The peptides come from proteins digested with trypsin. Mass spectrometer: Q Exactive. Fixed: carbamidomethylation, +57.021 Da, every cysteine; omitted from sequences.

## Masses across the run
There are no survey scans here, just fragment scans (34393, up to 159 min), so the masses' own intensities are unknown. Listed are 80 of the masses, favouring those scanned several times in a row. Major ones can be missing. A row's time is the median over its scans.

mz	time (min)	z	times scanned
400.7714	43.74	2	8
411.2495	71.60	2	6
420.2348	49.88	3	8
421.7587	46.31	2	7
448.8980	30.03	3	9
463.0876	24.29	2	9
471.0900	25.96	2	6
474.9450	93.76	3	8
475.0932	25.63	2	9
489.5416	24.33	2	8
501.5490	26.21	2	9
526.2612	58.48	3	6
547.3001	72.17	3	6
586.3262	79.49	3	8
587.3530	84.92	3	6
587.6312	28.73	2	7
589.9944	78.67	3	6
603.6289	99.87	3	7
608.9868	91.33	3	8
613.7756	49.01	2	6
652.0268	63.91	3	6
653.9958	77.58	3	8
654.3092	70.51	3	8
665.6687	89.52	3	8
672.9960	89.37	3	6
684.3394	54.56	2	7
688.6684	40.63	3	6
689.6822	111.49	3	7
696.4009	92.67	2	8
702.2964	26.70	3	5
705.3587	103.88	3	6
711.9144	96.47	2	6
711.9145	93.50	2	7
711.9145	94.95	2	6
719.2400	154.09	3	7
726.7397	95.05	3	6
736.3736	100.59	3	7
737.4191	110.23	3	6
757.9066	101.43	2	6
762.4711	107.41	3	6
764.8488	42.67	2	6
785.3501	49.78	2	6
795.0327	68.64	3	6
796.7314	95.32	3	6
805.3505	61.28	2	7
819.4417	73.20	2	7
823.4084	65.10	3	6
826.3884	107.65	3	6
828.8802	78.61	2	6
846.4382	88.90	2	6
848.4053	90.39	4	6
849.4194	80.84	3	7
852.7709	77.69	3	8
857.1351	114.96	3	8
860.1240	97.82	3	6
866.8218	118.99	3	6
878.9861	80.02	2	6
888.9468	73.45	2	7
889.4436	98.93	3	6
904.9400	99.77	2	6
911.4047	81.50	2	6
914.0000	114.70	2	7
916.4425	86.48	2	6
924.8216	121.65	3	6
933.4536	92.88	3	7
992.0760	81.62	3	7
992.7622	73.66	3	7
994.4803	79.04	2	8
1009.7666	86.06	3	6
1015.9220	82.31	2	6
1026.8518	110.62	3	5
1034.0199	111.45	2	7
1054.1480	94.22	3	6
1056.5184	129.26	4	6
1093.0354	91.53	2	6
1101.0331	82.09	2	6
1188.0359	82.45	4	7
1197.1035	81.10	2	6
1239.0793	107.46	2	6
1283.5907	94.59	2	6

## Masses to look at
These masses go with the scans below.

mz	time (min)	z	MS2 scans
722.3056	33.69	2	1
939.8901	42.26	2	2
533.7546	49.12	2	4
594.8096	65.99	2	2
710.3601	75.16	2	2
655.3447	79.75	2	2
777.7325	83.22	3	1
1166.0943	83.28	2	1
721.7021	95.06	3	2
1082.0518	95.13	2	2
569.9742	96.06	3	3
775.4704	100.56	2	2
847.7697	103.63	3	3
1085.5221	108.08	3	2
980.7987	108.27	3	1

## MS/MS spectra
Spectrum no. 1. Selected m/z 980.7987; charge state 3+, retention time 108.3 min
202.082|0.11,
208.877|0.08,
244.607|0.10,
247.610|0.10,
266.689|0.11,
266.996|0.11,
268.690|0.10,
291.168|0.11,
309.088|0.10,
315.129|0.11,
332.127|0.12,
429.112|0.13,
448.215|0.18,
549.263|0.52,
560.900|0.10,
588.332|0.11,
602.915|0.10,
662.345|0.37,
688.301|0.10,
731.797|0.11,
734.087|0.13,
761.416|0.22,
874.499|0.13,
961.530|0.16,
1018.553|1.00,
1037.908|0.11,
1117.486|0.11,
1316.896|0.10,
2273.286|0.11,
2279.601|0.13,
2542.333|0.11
Peptide: MAELQDALDEFETDSNIGSIVITGSER (confidence 0.90)
Peak annotations: 1018.55 y10, 549.26 y5, 662.35 y6, 761.42 y7, 448.22 y4, 961.53 y9, 874.50 y8, 332.13 b3, 315.13 internal-QDA, 202.08 internal-SN, 688.30 b6

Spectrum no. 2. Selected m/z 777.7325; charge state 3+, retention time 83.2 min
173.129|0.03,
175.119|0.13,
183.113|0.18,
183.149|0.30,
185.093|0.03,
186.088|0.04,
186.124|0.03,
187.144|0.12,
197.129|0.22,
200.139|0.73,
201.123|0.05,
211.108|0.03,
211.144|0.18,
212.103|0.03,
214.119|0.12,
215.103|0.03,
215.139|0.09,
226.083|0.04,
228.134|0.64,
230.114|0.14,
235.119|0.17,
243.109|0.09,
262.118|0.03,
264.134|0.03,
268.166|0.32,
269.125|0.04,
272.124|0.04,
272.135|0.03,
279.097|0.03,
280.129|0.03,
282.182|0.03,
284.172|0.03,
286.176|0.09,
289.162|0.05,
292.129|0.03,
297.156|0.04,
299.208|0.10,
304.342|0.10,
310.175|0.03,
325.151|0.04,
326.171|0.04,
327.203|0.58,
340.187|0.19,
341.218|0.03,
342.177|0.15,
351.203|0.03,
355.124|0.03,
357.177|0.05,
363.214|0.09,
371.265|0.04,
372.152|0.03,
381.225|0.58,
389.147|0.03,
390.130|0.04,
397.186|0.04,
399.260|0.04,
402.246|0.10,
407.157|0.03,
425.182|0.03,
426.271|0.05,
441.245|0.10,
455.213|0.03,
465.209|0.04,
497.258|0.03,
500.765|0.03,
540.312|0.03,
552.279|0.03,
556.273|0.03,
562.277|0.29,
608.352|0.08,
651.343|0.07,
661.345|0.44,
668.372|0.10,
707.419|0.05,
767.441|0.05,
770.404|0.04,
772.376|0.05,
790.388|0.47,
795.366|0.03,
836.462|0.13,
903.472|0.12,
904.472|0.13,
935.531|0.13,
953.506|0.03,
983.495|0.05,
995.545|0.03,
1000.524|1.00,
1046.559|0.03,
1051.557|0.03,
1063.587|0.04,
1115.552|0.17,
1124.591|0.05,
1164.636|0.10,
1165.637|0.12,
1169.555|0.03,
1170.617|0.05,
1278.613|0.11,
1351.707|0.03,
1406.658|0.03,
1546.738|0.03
Peptide: NLVVQNVGTQYDPLEVCLNR (confidence 0.99)
Peak annotations: 1000.52 y8, 200.14 a2, 228.13 b2, 327.20 b3, 790.39 y6, 661.35 y5, 183.15 internal-PL-CO, 562.28 y4, 340.19 internal-PLE, 211.14 internal-PL, 1115.55 y9, 342.18 internal-VQN, 230.11 internal-TQ, 904.47 y7 iso1, 175.12 y1, 903.47 y7, 214.12 internal-NV, 1278.61 y10, 299.21 a3, 441.25 internal-VVQN, 668.37 b6, 402.25 y3, 243.11 internal-QN, 651.34 b6-NH3, 426.27 b4, 767.44 b7, 983.50 y8-NH3, 772.38 y6-H2O, 289.16 y2, 326.17 internal-DPL, 186.12 internal-NV-CO, 455.21 internal-DPLE, 212.10 internal-TQ-H2O, 310.18 b3-NH3, 389.15 internal-EVC, 272.14 y2-NH3, 279.10 internal-YD, 264.13 internal-QY-CO, 1546.74 y13-H2O, 500.77 y8++, 292.13 internal-QY, 211.11 b2-NH3, 407.16 internal-QYD

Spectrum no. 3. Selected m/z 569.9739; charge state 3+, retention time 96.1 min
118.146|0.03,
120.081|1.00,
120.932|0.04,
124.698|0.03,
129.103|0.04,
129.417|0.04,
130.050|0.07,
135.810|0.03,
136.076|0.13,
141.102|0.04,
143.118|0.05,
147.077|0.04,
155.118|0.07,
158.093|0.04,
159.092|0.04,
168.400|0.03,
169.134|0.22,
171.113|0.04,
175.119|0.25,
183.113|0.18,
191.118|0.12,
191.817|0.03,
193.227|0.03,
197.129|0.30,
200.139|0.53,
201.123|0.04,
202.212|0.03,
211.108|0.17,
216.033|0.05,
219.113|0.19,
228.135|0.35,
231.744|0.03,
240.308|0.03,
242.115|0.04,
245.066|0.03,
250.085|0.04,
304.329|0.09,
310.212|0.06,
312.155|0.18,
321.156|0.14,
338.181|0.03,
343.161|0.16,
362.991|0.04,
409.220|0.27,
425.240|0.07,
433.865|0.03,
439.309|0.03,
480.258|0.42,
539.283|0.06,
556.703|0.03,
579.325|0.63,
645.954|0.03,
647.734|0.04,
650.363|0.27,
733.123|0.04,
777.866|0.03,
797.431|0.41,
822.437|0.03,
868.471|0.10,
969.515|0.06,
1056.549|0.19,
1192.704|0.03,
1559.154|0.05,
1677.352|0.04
Peptide: NLDPVISTAFAVAAYR (confidence 0.99)
Peak annotations: 120.08 imm. F, 579.33 y5, 200.14 a2, 480.26 y4, 797.43 y7, 228.14 b2, 197.13 internal-PV, 650.36 y6, 409.22 y3, 175.12 y1, 169.13 internal-PV-CO, 219.11 internal-AF, 1056.55 y10, 183.11 internal-IS-H2O, 312.16 internal-DPV, 211.11 b2-NH3, 343.16 b3, 321.16 y2-NH3, 136.08 imm. Y, 191.12 internal-AF-CO, 868.47 y8, 425.24 internal-LDPV, 539.28 b5, 310.21 internal-PVI, 969.52 y9, 143.12 internal-AV-CO, 158.09 y1-NH3, 201.12 internal-IS, 171.11 internal-AV, 338.18 y2, 822.44 b8-H2O

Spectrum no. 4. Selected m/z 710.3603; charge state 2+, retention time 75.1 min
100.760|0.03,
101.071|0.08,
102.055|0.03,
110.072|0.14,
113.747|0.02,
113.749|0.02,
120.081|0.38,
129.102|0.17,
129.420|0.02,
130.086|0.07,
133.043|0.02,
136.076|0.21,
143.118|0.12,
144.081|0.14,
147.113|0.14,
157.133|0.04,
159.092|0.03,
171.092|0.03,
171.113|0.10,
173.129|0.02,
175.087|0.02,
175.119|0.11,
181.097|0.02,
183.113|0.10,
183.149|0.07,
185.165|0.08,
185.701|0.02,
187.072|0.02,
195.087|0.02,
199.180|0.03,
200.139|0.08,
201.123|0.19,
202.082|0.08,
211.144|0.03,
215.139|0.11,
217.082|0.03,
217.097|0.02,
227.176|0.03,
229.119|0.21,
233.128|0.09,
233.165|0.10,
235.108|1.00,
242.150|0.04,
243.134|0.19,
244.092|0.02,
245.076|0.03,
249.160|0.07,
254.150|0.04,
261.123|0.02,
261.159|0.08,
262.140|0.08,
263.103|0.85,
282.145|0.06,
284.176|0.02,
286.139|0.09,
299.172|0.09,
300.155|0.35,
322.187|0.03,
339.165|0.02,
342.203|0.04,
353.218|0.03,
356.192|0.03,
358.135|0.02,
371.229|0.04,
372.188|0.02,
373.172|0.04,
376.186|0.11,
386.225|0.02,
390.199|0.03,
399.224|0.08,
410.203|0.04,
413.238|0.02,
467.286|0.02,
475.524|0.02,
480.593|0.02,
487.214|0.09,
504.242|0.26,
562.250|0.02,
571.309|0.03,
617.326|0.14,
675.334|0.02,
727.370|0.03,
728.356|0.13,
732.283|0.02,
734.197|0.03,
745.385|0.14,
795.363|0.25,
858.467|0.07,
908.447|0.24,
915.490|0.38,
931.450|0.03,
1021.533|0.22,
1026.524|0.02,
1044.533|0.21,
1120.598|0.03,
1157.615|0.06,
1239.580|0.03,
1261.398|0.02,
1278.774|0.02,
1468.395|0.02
Peptide: DFLEGIQLNQDK (confidence 0.99)
Peak annotations: 235.11 a2, 263.10 b2, 915.49 y8, 120.08 imm. F, 300.16 internal-LEG, 504.24 y4, 1044.53 y9, 243.13 internal-LE, 129.10 y1-H2O, 147.11 y1, 617.33 y5, 745.39 y6, 728.36 y6-NH3, 143.12 internal-GI-CO, 376.19 b3, 215.14 internal-LE-CO, 233.17 internal-FL-CO, 171.11 internal-GI, 487.21 b4-H2O, 299.17 internal-GIQ, 101.07 imm. Q, 261.16 internal-FL, 262.14 y2, 130.09 y1-NH3, 858.47 y7, 1157.62 y10, 282.15 internal-LEG-H2O, 373.17 y3-NH3, 242.15 internal-IQ, 102.06 imm. E, 390.20 y3, 727.37 y6-H2O, 356.19 internal-QLN, 1026.52 y9-H2O, 413.24 internal-LEGI, 244.09 internal-QD, 562.25 b5, 372.19 y3-H2O, 675.33 b6, 358.14 internal-NQD, 187.07 internal-EG

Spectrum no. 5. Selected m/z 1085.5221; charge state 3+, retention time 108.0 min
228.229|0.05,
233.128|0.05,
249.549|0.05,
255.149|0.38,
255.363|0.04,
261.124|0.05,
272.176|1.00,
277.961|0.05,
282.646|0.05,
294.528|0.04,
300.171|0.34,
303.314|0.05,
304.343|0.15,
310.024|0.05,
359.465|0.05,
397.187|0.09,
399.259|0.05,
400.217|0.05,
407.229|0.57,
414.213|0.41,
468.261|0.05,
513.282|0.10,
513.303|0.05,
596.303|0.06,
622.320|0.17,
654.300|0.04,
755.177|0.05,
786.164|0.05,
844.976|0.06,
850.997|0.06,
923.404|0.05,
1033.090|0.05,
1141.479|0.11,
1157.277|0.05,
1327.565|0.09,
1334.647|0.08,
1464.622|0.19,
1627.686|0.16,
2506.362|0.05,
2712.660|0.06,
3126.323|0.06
Peptide: WINVNTLALVTDSTVYHWSMEGDSQPYK (confidence 0.90)
Peak annotations: 272.18 a2, 407.23 y3, 414.21 b3, 300.17 b2, 1464.62 y12, 622.32 y5, 1627.69 y13, 1141.48 y10, 513.28 b4, 1327.57 y11, 397.19 b3-NH3, 233.13 internal-PY-CO, 399.26 internal-TLAL, 261.12 internal-PY, 923.40 y8, 400.22 internal-NTLA

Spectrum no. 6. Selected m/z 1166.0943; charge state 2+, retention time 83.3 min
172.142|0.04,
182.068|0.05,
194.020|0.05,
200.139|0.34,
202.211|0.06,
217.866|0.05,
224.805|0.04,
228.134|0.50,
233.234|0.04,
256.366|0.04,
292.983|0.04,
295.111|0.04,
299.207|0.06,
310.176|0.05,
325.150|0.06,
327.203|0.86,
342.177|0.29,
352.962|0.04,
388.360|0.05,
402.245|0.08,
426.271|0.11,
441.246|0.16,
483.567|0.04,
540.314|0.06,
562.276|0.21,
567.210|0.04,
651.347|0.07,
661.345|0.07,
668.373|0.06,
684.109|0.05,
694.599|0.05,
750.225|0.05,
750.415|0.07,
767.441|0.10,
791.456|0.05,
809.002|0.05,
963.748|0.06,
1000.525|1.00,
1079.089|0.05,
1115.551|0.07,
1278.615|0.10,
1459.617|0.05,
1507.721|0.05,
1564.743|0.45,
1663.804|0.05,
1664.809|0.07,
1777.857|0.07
Same neutral mass as scan 2, at another charge and at about the same time. The peaks in common include scan 2's b6, b7, y3, y4, y5, y8, y9 and y10.
Peptide: NLVVQNVGTQYDPLEVCLNR (confidence 0.99)
Peak annotations: 1000.53 y8, 327.20 b3, 228.13 b2, 1564.74 y13, 200.14 a2, 342.18 internal-VQN, 562.28 y4, 441.25 internal-VVQN, 426.27 b4, 1278.62 y10, 767.44 b7, 402.25 y3, 1777.86 y15, 661.35 y5, 1115.55 y9, 1664.81 y14 iso1, 651.35 b6-NH3, 750.42 b7-NH3, 668.37 b6, 299.21 a3, 1663.80 y14, 310.18 b3-NH3, 1507.72 y12

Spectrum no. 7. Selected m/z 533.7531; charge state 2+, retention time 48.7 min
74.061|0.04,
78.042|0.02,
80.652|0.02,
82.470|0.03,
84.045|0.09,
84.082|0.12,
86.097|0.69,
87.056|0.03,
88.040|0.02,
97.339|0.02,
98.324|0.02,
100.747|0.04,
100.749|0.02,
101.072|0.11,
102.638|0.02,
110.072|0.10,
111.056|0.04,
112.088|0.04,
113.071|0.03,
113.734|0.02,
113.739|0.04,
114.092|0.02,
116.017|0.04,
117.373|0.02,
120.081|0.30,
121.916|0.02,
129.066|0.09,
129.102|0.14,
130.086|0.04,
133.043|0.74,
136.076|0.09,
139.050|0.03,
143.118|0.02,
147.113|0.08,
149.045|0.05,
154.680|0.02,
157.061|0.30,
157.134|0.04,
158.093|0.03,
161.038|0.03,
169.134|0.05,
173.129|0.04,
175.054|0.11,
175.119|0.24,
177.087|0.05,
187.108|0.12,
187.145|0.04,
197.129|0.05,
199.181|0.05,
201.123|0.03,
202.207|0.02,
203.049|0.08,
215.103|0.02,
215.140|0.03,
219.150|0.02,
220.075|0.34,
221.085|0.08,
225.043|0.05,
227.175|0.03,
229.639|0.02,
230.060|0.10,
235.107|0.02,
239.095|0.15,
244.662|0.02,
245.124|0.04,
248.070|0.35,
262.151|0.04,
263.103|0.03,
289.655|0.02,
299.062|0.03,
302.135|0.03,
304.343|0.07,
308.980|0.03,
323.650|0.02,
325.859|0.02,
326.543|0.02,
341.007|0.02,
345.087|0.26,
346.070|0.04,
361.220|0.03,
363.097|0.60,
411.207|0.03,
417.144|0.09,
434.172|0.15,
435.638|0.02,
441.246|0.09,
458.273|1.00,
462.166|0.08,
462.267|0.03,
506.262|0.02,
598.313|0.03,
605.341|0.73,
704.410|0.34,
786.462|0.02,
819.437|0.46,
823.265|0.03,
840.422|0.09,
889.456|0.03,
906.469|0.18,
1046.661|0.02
Peptide: CSDVFPVSR (confidence 0.99)
Peak annotations: 458.27 y4, 133.04 a1, 605.34 y5, 363.10 b3, 819.44 y7, 248.07 b2, 220.08 a2, 704.41 y6, 120.08 imm. F, 345.09 b3-H2O, 175.12 y1, 906.47 y8, 434.17 a4, 187.11 internal-VS, 230.06 b2-H2O, 441.25 y4-NH3, 462.17 b4, 197.13 internal-PV, 169.13 internal-PV-CO, 245.12 y2-NH3, 112.09 imm. R-NH3, 262.15 y2, 361.22 y3, 158.09 y1-NH3, 302.14 internal-SDV, 88.04 imm. D, 215.10 internal-DV, 229.64 y4++

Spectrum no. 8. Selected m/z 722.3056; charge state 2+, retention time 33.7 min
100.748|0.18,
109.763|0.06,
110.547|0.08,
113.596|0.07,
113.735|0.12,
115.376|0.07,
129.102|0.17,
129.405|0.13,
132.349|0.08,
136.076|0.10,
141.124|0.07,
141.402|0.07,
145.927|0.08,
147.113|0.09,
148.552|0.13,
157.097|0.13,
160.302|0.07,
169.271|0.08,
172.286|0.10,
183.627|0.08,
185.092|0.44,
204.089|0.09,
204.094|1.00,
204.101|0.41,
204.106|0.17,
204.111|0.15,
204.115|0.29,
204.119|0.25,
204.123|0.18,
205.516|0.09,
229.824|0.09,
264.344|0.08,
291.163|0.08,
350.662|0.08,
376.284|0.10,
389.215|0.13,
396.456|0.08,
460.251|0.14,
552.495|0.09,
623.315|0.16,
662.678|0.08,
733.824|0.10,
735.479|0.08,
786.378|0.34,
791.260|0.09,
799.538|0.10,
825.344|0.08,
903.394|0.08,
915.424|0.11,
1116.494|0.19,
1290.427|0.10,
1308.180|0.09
Peptide: DDPSNEYYANQK (confidence 0.99)
Peak annotations: 786.38 y6, 1116.49 y9, 129.10 y1-H2O, 623.32 y5, 460.25 y4, 389.22 y3, 915.42 y7, 136.08 imm. Y, 147.11 y1

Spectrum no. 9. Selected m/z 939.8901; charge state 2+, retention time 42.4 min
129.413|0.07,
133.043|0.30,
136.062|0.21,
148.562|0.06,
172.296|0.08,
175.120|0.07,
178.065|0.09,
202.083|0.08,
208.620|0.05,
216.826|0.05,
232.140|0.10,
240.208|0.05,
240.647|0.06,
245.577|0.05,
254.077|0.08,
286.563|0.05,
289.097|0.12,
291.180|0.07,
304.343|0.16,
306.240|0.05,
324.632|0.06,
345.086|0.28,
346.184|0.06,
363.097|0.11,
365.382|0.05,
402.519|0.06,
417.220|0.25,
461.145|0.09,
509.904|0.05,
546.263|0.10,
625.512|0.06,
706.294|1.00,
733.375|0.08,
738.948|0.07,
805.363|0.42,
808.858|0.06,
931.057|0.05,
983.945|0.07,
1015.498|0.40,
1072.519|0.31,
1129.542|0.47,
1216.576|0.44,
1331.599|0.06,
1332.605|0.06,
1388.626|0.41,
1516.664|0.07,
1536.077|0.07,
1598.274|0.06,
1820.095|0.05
Peptide: DSCQGDSGGPLVCEANGR (confidence 0.99)
Peak annotations: 706.29 y6, 1129.54 y11, 1216.58 y12, 805.36 y7, 1388.63 y14, 1015.50 y9, 1072.52 y10, 133.04 imm. C(cam), 345.09 b3-H2O, 417.22 y4, 289.10 internal-CQ, 363.10 b3, 232.14 y2, 546.26 y5, 461.15 internal-CQGD, 202.08 internal-SGG, 175.12 y1, 1332.61 y13 iso1, 1331.60 y13, 346.18 y3

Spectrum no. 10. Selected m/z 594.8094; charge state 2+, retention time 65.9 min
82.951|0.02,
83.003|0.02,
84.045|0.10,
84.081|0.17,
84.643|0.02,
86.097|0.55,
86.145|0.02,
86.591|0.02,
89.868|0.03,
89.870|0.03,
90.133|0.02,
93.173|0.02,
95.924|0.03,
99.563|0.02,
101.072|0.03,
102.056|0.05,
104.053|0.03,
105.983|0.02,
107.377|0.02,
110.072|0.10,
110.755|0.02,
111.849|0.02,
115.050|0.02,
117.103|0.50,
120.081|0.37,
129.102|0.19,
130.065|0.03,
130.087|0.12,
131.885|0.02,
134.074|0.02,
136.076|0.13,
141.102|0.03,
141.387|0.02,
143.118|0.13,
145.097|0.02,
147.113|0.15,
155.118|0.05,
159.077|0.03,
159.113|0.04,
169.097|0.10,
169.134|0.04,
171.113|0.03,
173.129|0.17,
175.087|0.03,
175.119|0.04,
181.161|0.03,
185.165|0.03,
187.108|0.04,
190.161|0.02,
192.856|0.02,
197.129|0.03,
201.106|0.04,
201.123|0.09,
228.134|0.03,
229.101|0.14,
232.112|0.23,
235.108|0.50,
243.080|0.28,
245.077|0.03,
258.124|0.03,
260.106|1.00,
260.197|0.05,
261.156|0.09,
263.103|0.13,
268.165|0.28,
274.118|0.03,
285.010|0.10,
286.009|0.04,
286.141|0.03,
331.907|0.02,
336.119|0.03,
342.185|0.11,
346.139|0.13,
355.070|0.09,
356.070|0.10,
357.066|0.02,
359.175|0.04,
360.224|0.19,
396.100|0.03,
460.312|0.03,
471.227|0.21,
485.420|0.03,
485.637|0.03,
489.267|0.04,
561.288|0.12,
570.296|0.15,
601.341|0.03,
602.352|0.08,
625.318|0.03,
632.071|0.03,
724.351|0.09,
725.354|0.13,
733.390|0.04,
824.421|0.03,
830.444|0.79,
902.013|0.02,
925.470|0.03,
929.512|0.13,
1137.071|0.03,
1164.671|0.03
Peptide: VCVPMIEVGGK (confidence 0.99)
Peak annotations: 260.11 b2, 830.44 y8, 86.10 imm. L/I, 232.11 a2, 471.23 internal-PMIE, 129.10 y1-H2O, 360.22 y4, 84.08 imm. K-NH3, 570.30 internal-PMIEV, 147.11 y1, 929.51 y9, 130.09 y1-NH3, 342.19 internal-PMI, 84.05 imm. E-H2O, 261.16 y3, 602.35 y6, 102.06 imm. E, 489.27 y5, 187.11 y2-NH3, 733.39 y7, 359.18 b3, 286.14 internal-EVG, 104.05 imm. M

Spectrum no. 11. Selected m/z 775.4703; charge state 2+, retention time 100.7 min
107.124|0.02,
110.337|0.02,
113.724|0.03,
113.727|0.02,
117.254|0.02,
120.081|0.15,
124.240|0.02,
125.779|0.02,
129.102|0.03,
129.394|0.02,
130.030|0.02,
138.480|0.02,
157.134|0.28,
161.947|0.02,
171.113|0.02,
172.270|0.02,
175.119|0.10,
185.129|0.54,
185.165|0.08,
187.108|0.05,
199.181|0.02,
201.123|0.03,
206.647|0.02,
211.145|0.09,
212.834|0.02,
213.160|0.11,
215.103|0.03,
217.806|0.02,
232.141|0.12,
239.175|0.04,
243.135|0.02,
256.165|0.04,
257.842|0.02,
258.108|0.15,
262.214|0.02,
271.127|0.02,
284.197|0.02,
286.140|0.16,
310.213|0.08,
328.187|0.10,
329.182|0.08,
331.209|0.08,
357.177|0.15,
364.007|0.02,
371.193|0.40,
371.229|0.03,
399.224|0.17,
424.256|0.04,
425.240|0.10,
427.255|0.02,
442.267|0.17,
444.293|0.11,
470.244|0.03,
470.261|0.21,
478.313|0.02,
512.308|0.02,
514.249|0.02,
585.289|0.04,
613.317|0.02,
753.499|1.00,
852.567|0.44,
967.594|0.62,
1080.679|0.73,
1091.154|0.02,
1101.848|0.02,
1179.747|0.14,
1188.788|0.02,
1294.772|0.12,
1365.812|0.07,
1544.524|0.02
Peptide: LAADVLDVPLVIVGR (confidence 0.99)
Peak annotations: 753.50 y7, 1080.68 y10, 967.59 y9, 185.13 b2, 852.57 y8, 371.19 b4, 157.13 a2, 470.26 b5, 442.27 a5, 399.22 internal-ADVL, 286.14 internal-ADV, 258.11 internal-AAD, 357.18 internal-AADV, 1179.75 y11, 232.14 y2, 1294.77 y12, 444.29 y4, 213.16 internal-VL, 328.19 internal-DVL, 425.24 internal-LDVP, 175.12 y1, 211.15 internal-PL, 310.21 internal-VPL, 331.21 y3, 185.17 internal-VL-CO, 1365.81 y13, 187.11 internal-DV-CO, 256.17 b3, 215.10 internal-DV, 427.26 internal-VLDV

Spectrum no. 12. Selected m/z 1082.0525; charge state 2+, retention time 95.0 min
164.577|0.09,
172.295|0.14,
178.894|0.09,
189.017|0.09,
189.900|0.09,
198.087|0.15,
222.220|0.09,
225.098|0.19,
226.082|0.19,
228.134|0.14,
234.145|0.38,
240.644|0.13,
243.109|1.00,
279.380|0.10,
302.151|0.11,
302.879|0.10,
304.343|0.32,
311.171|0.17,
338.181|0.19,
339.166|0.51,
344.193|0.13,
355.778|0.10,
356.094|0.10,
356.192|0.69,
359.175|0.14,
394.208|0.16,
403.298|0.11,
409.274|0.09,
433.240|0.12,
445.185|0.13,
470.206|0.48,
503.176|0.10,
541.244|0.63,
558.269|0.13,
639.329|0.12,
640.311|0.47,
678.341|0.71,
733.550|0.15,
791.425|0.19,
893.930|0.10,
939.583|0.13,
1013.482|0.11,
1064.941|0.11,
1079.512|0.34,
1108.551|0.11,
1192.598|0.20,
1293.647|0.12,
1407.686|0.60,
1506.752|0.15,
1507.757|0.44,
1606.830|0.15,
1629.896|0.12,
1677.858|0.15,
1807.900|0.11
Peptide: QNIMAVVNTICQLGSTAQSK (confidence 0.99)
Peak annotations: 243.11 b2, 678.34 y7, 356.19 b3, 541.24 b5-NH3, 1407.69 y13, 339.17 b3-NH3, 470.21 b4-NH3, 640.31 b6-NH3, 234.15 y2, 1079.51 y10, 1192.60 y11, 791.43 y8, 225.10 b2-H2O, 338.18 b3-H2O, 226.08 b2-NH3, 1506.75 y14, 359.18 internal-NIM, 228.13 internal-NI, 558.27 b5, 344.19 y3-H2O, 433.24 y4, 1293.65 y12, 639.33 b6-H2O, 302.15 internal-MAV, 1807.90 y17

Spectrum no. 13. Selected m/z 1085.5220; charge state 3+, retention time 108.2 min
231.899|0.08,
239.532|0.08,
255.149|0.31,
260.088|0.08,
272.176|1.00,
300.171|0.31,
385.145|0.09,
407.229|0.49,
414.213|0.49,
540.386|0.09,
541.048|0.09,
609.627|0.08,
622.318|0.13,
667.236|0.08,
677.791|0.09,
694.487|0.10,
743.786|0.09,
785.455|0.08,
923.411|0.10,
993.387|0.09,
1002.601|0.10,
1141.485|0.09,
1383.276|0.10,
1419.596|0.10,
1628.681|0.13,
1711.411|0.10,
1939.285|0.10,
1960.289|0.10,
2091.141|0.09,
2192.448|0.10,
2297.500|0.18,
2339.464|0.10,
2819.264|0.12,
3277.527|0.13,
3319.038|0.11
Same precursor as scan 5 and at about the same time. Shared peaks include that scan's b2, b3, y3, y5, y8 and y10.
Peptide: WINVNTLALVTDSTVYHWSMEGDSQPYK (confidence 0.60)
Peak annotations: 272.18 a2, 407.23 y3, 414.21 b3, 300.17 b2, 622.32 y5, 923.41 y8, 1141.49 y10, 260.09 internal-GDS

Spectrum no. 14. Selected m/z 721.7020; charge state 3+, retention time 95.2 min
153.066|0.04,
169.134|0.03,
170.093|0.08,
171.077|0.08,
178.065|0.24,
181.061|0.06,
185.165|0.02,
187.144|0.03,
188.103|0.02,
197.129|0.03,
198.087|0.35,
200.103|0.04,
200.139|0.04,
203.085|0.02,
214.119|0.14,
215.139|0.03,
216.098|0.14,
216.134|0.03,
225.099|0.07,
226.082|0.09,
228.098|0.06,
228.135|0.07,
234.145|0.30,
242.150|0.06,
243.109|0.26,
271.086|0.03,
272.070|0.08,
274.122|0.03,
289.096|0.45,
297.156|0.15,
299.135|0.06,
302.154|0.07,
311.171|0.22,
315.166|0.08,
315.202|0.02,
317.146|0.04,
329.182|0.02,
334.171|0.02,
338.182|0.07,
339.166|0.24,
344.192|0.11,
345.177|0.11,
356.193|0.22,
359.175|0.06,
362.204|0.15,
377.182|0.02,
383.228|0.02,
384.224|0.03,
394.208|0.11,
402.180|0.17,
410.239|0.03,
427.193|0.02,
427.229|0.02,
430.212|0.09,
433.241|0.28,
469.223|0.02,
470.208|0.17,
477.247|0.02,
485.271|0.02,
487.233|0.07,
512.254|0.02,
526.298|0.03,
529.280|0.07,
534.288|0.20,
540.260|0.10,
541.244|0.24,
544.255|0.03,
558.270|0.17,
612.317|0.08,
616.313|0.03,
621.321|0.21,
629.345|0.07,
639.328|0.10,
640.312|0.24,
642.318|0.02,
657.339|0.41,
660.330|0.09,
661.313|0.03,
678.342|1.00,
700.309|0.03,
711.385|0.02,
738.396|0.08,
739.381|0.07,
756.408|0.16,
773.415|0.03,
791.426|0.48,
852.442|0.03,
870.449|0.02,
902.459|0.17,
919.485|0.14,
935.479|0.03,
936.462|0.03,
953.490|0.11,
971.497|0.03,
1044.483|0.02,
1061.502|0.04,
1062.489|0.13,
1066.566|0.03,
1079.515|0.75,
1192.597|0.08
The same neutral mass as scan 12, at another charge and at about the same time. Shared peaks include scan 12's b3, b5, y2, y4, y7, y8, y10 and y11.
Peptide: QNIMAVVNTICQLGSTAQSK (confidence 0.99)
Peak annotations: 678.34 y7, 1079.52 y10, 791.43 y8, 289.10 internal-CQ, 657.34 b6, 198.09 internal-NT-H2O, 234.15 y2, 433.24 y4, 243.11 b2, 541.24 b5-NH3, 339.17 b3-NH3, 640.31 b6-NH3, 356.19 b3, 311.17 internal-NTI-H2O, 621.32 y6, 534.29 y5, 902.46 y9-NH3, 402.18 internal-ICQ, 558.27 b5, 470.21 b4-NH3, 756.41 b7, 297.16 internal-VNT-H2O, 362.20 y3, 214.12 internal-VN, 216.10 internal-NT, 919.49 y9, 1062.49 y10-NH3, 344.19 y3-H2O, 953.49 b9-H2O, 345.18 y3-NH3, 540.26 y10++, 639.33 b6-H2O, 430.21 internal-NIMA, 226.08 b2-NH3, 660.33 y7-H2O, 315.17 internal-VNT, 1192.60 y11, 738.40 b7-H2O, 338.18 b3-H2O, 302.15 internal-MAV, 225.10 b2-H2O, 629.35 a6, 487.23 b4, 228.14 internal-NI, 739.38 b7-NH3, 242.15 internal-QL, 359.18 internal-NIM, 317.15 internal-GSTA, 200.10 internal-AQ, 200.14 internal-NI-CO, 1061.50 y10-H2O, 971.50 b9, 197.13 internal-TI-H2O, 852.44 b8-H2O, 773.42 y8-H2O, 215.14 internal-TI, 1066.57 b10-H2O, 187.14 internal-TI-CO, 216.13 y2-H2O, 384.22 internal-AVVN, 661.31 y7-NH3, 274.12 internal-IC, 188.10 internal-NT-CO, 203.09 internal-MA, 329.18 internal-NTI, 469.22 b4-H2O, 870.45 b8

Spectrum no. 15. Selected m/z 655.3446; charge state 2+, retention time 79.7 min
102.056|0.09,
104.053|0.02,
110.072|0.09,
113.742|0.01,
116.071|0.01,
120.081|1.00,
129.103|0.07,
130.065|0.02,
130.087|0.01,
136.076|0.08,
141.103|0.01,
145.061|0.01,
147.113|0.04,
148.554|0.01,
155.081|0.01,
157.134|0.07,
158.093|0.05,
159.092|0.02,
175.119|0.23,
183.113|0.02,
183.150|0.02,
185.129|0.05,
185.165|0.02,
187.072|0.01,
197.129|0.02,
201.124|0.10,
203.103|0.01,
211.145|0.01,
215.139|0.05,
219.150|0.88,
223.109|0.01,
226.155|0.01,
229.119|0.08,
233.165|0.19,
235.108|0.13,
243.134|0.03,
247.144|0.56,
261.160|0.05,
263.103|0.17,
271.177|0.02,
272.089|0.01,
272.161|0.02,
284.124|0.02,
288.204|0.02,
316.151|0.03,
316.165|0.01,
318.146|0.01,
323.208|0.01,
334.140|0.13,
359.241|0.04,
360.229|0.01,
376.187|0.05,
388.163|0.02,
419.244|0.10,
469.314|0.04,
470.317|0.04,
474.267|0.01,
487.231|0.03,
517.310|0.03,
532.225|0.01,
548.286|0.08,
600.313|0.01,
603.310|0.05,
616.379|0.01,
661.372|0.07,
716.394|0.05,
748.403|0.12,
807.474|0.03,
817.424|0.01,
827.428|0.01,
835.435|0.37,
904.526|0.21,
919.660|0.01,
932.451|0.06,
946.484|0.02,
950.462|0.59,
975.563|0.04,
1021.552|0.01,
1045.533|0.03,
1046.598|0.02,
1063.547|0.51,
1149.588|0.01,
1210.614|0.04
Peptide: VFIDSSIEMLR (confidence 0.99)
Peak annotations: 120.08 imm. F, 219.15 a2, 950.46 y8, 247.14 b2, 1063.55 y9, 835.44 y7, 175.12 y1, 233.17 internal-FI-CO, 748.40 y6, 419.24 y3, 201.12 internal-SI, 102.06 imm. E, 229.12 internal-ID, 548.29 y4, 661.37 y5, 932.45 y8-H2O, 261.16 internal-FI, 158.09 y1-NH3, 376.19 internal-FID, 215.14 internal-IE-CO, 1210.61 y10, 1045.53 y9-H2O, 243.13 internal-IE, 316.15 internal-IDS, 271.18 y2-NH3, 104.05 imm. M, 183.11 internal-SI-H2O, 288.20 y2, 817.42 y7-H2O, 360.23 b3

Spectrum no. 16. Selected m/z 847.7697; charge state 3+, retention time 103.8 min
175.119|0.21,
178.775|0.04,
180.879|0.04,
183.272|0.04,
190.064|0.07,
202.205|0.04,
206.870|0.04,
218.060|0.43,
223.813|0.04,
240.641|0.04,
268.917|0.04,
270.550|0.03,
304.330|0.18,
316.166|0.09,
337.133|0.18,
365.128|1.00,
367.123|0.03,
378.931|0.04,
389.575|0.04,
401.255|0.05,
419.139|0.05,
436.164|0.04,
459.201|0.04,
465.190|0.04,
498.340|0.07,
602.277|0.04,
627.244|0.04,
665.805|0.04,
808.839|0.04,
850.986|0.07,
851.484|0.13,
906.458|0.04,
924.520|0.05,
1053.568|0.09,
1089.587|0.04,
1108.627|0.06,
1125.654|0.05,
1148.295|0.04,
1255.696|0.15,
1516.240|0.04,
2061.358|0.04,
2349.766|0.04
Peptide: CGFAGSNFPAFIFPSMVGRPIIR (confidence 0.90)
Peak annotations: 365.13 b3, 218.06 b2, 175.12 y1, 337.13 a3, 1255.70 y11-NH3, 851.48 y15++ iso1, 1053.57 y19++, 316.17 internal-FPA, 498.34 y4, 850.99 y15++, 190.06 a2, 1108.63 y10-NH3, 924.52 y16++, 1125.65 y10, 436.16 b4

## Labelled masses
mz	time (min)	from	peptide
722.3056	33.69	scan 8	DDPSNEYYANQK
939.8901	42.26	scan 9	DSCQGDSGGPLVCEANGR
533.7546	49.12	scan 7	CSDVFPVSR
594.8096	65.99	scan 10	VCVPMIEVGGK
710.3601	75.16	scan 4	DFLEGIQLNQDK
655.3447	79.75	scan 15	VFIDSSIEMLR
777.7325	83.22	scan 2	NLVVQNVGTQYDPLEVCLNR
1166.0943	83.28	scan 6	NLVVQNVGTQYDPLEVCLNR
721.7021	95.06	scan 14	QNIMAVVNTICQLGSTAQSK
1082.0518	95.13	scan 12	QNIMAVVNTICQLGSTAQSK
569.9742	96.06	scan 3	NLDPVISTAFAVAAYR
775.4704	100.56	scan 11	LAADVLDVPLVIVGR
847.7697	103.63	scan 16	CGFAGSNFPAFIFPSMVGRPIIR
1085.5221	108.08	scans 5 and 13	WINVNTLALVTDSTVYHWSMEGDSQPYK
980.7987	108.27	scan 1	MAELQDALDEFETDSNIGSIVITGSER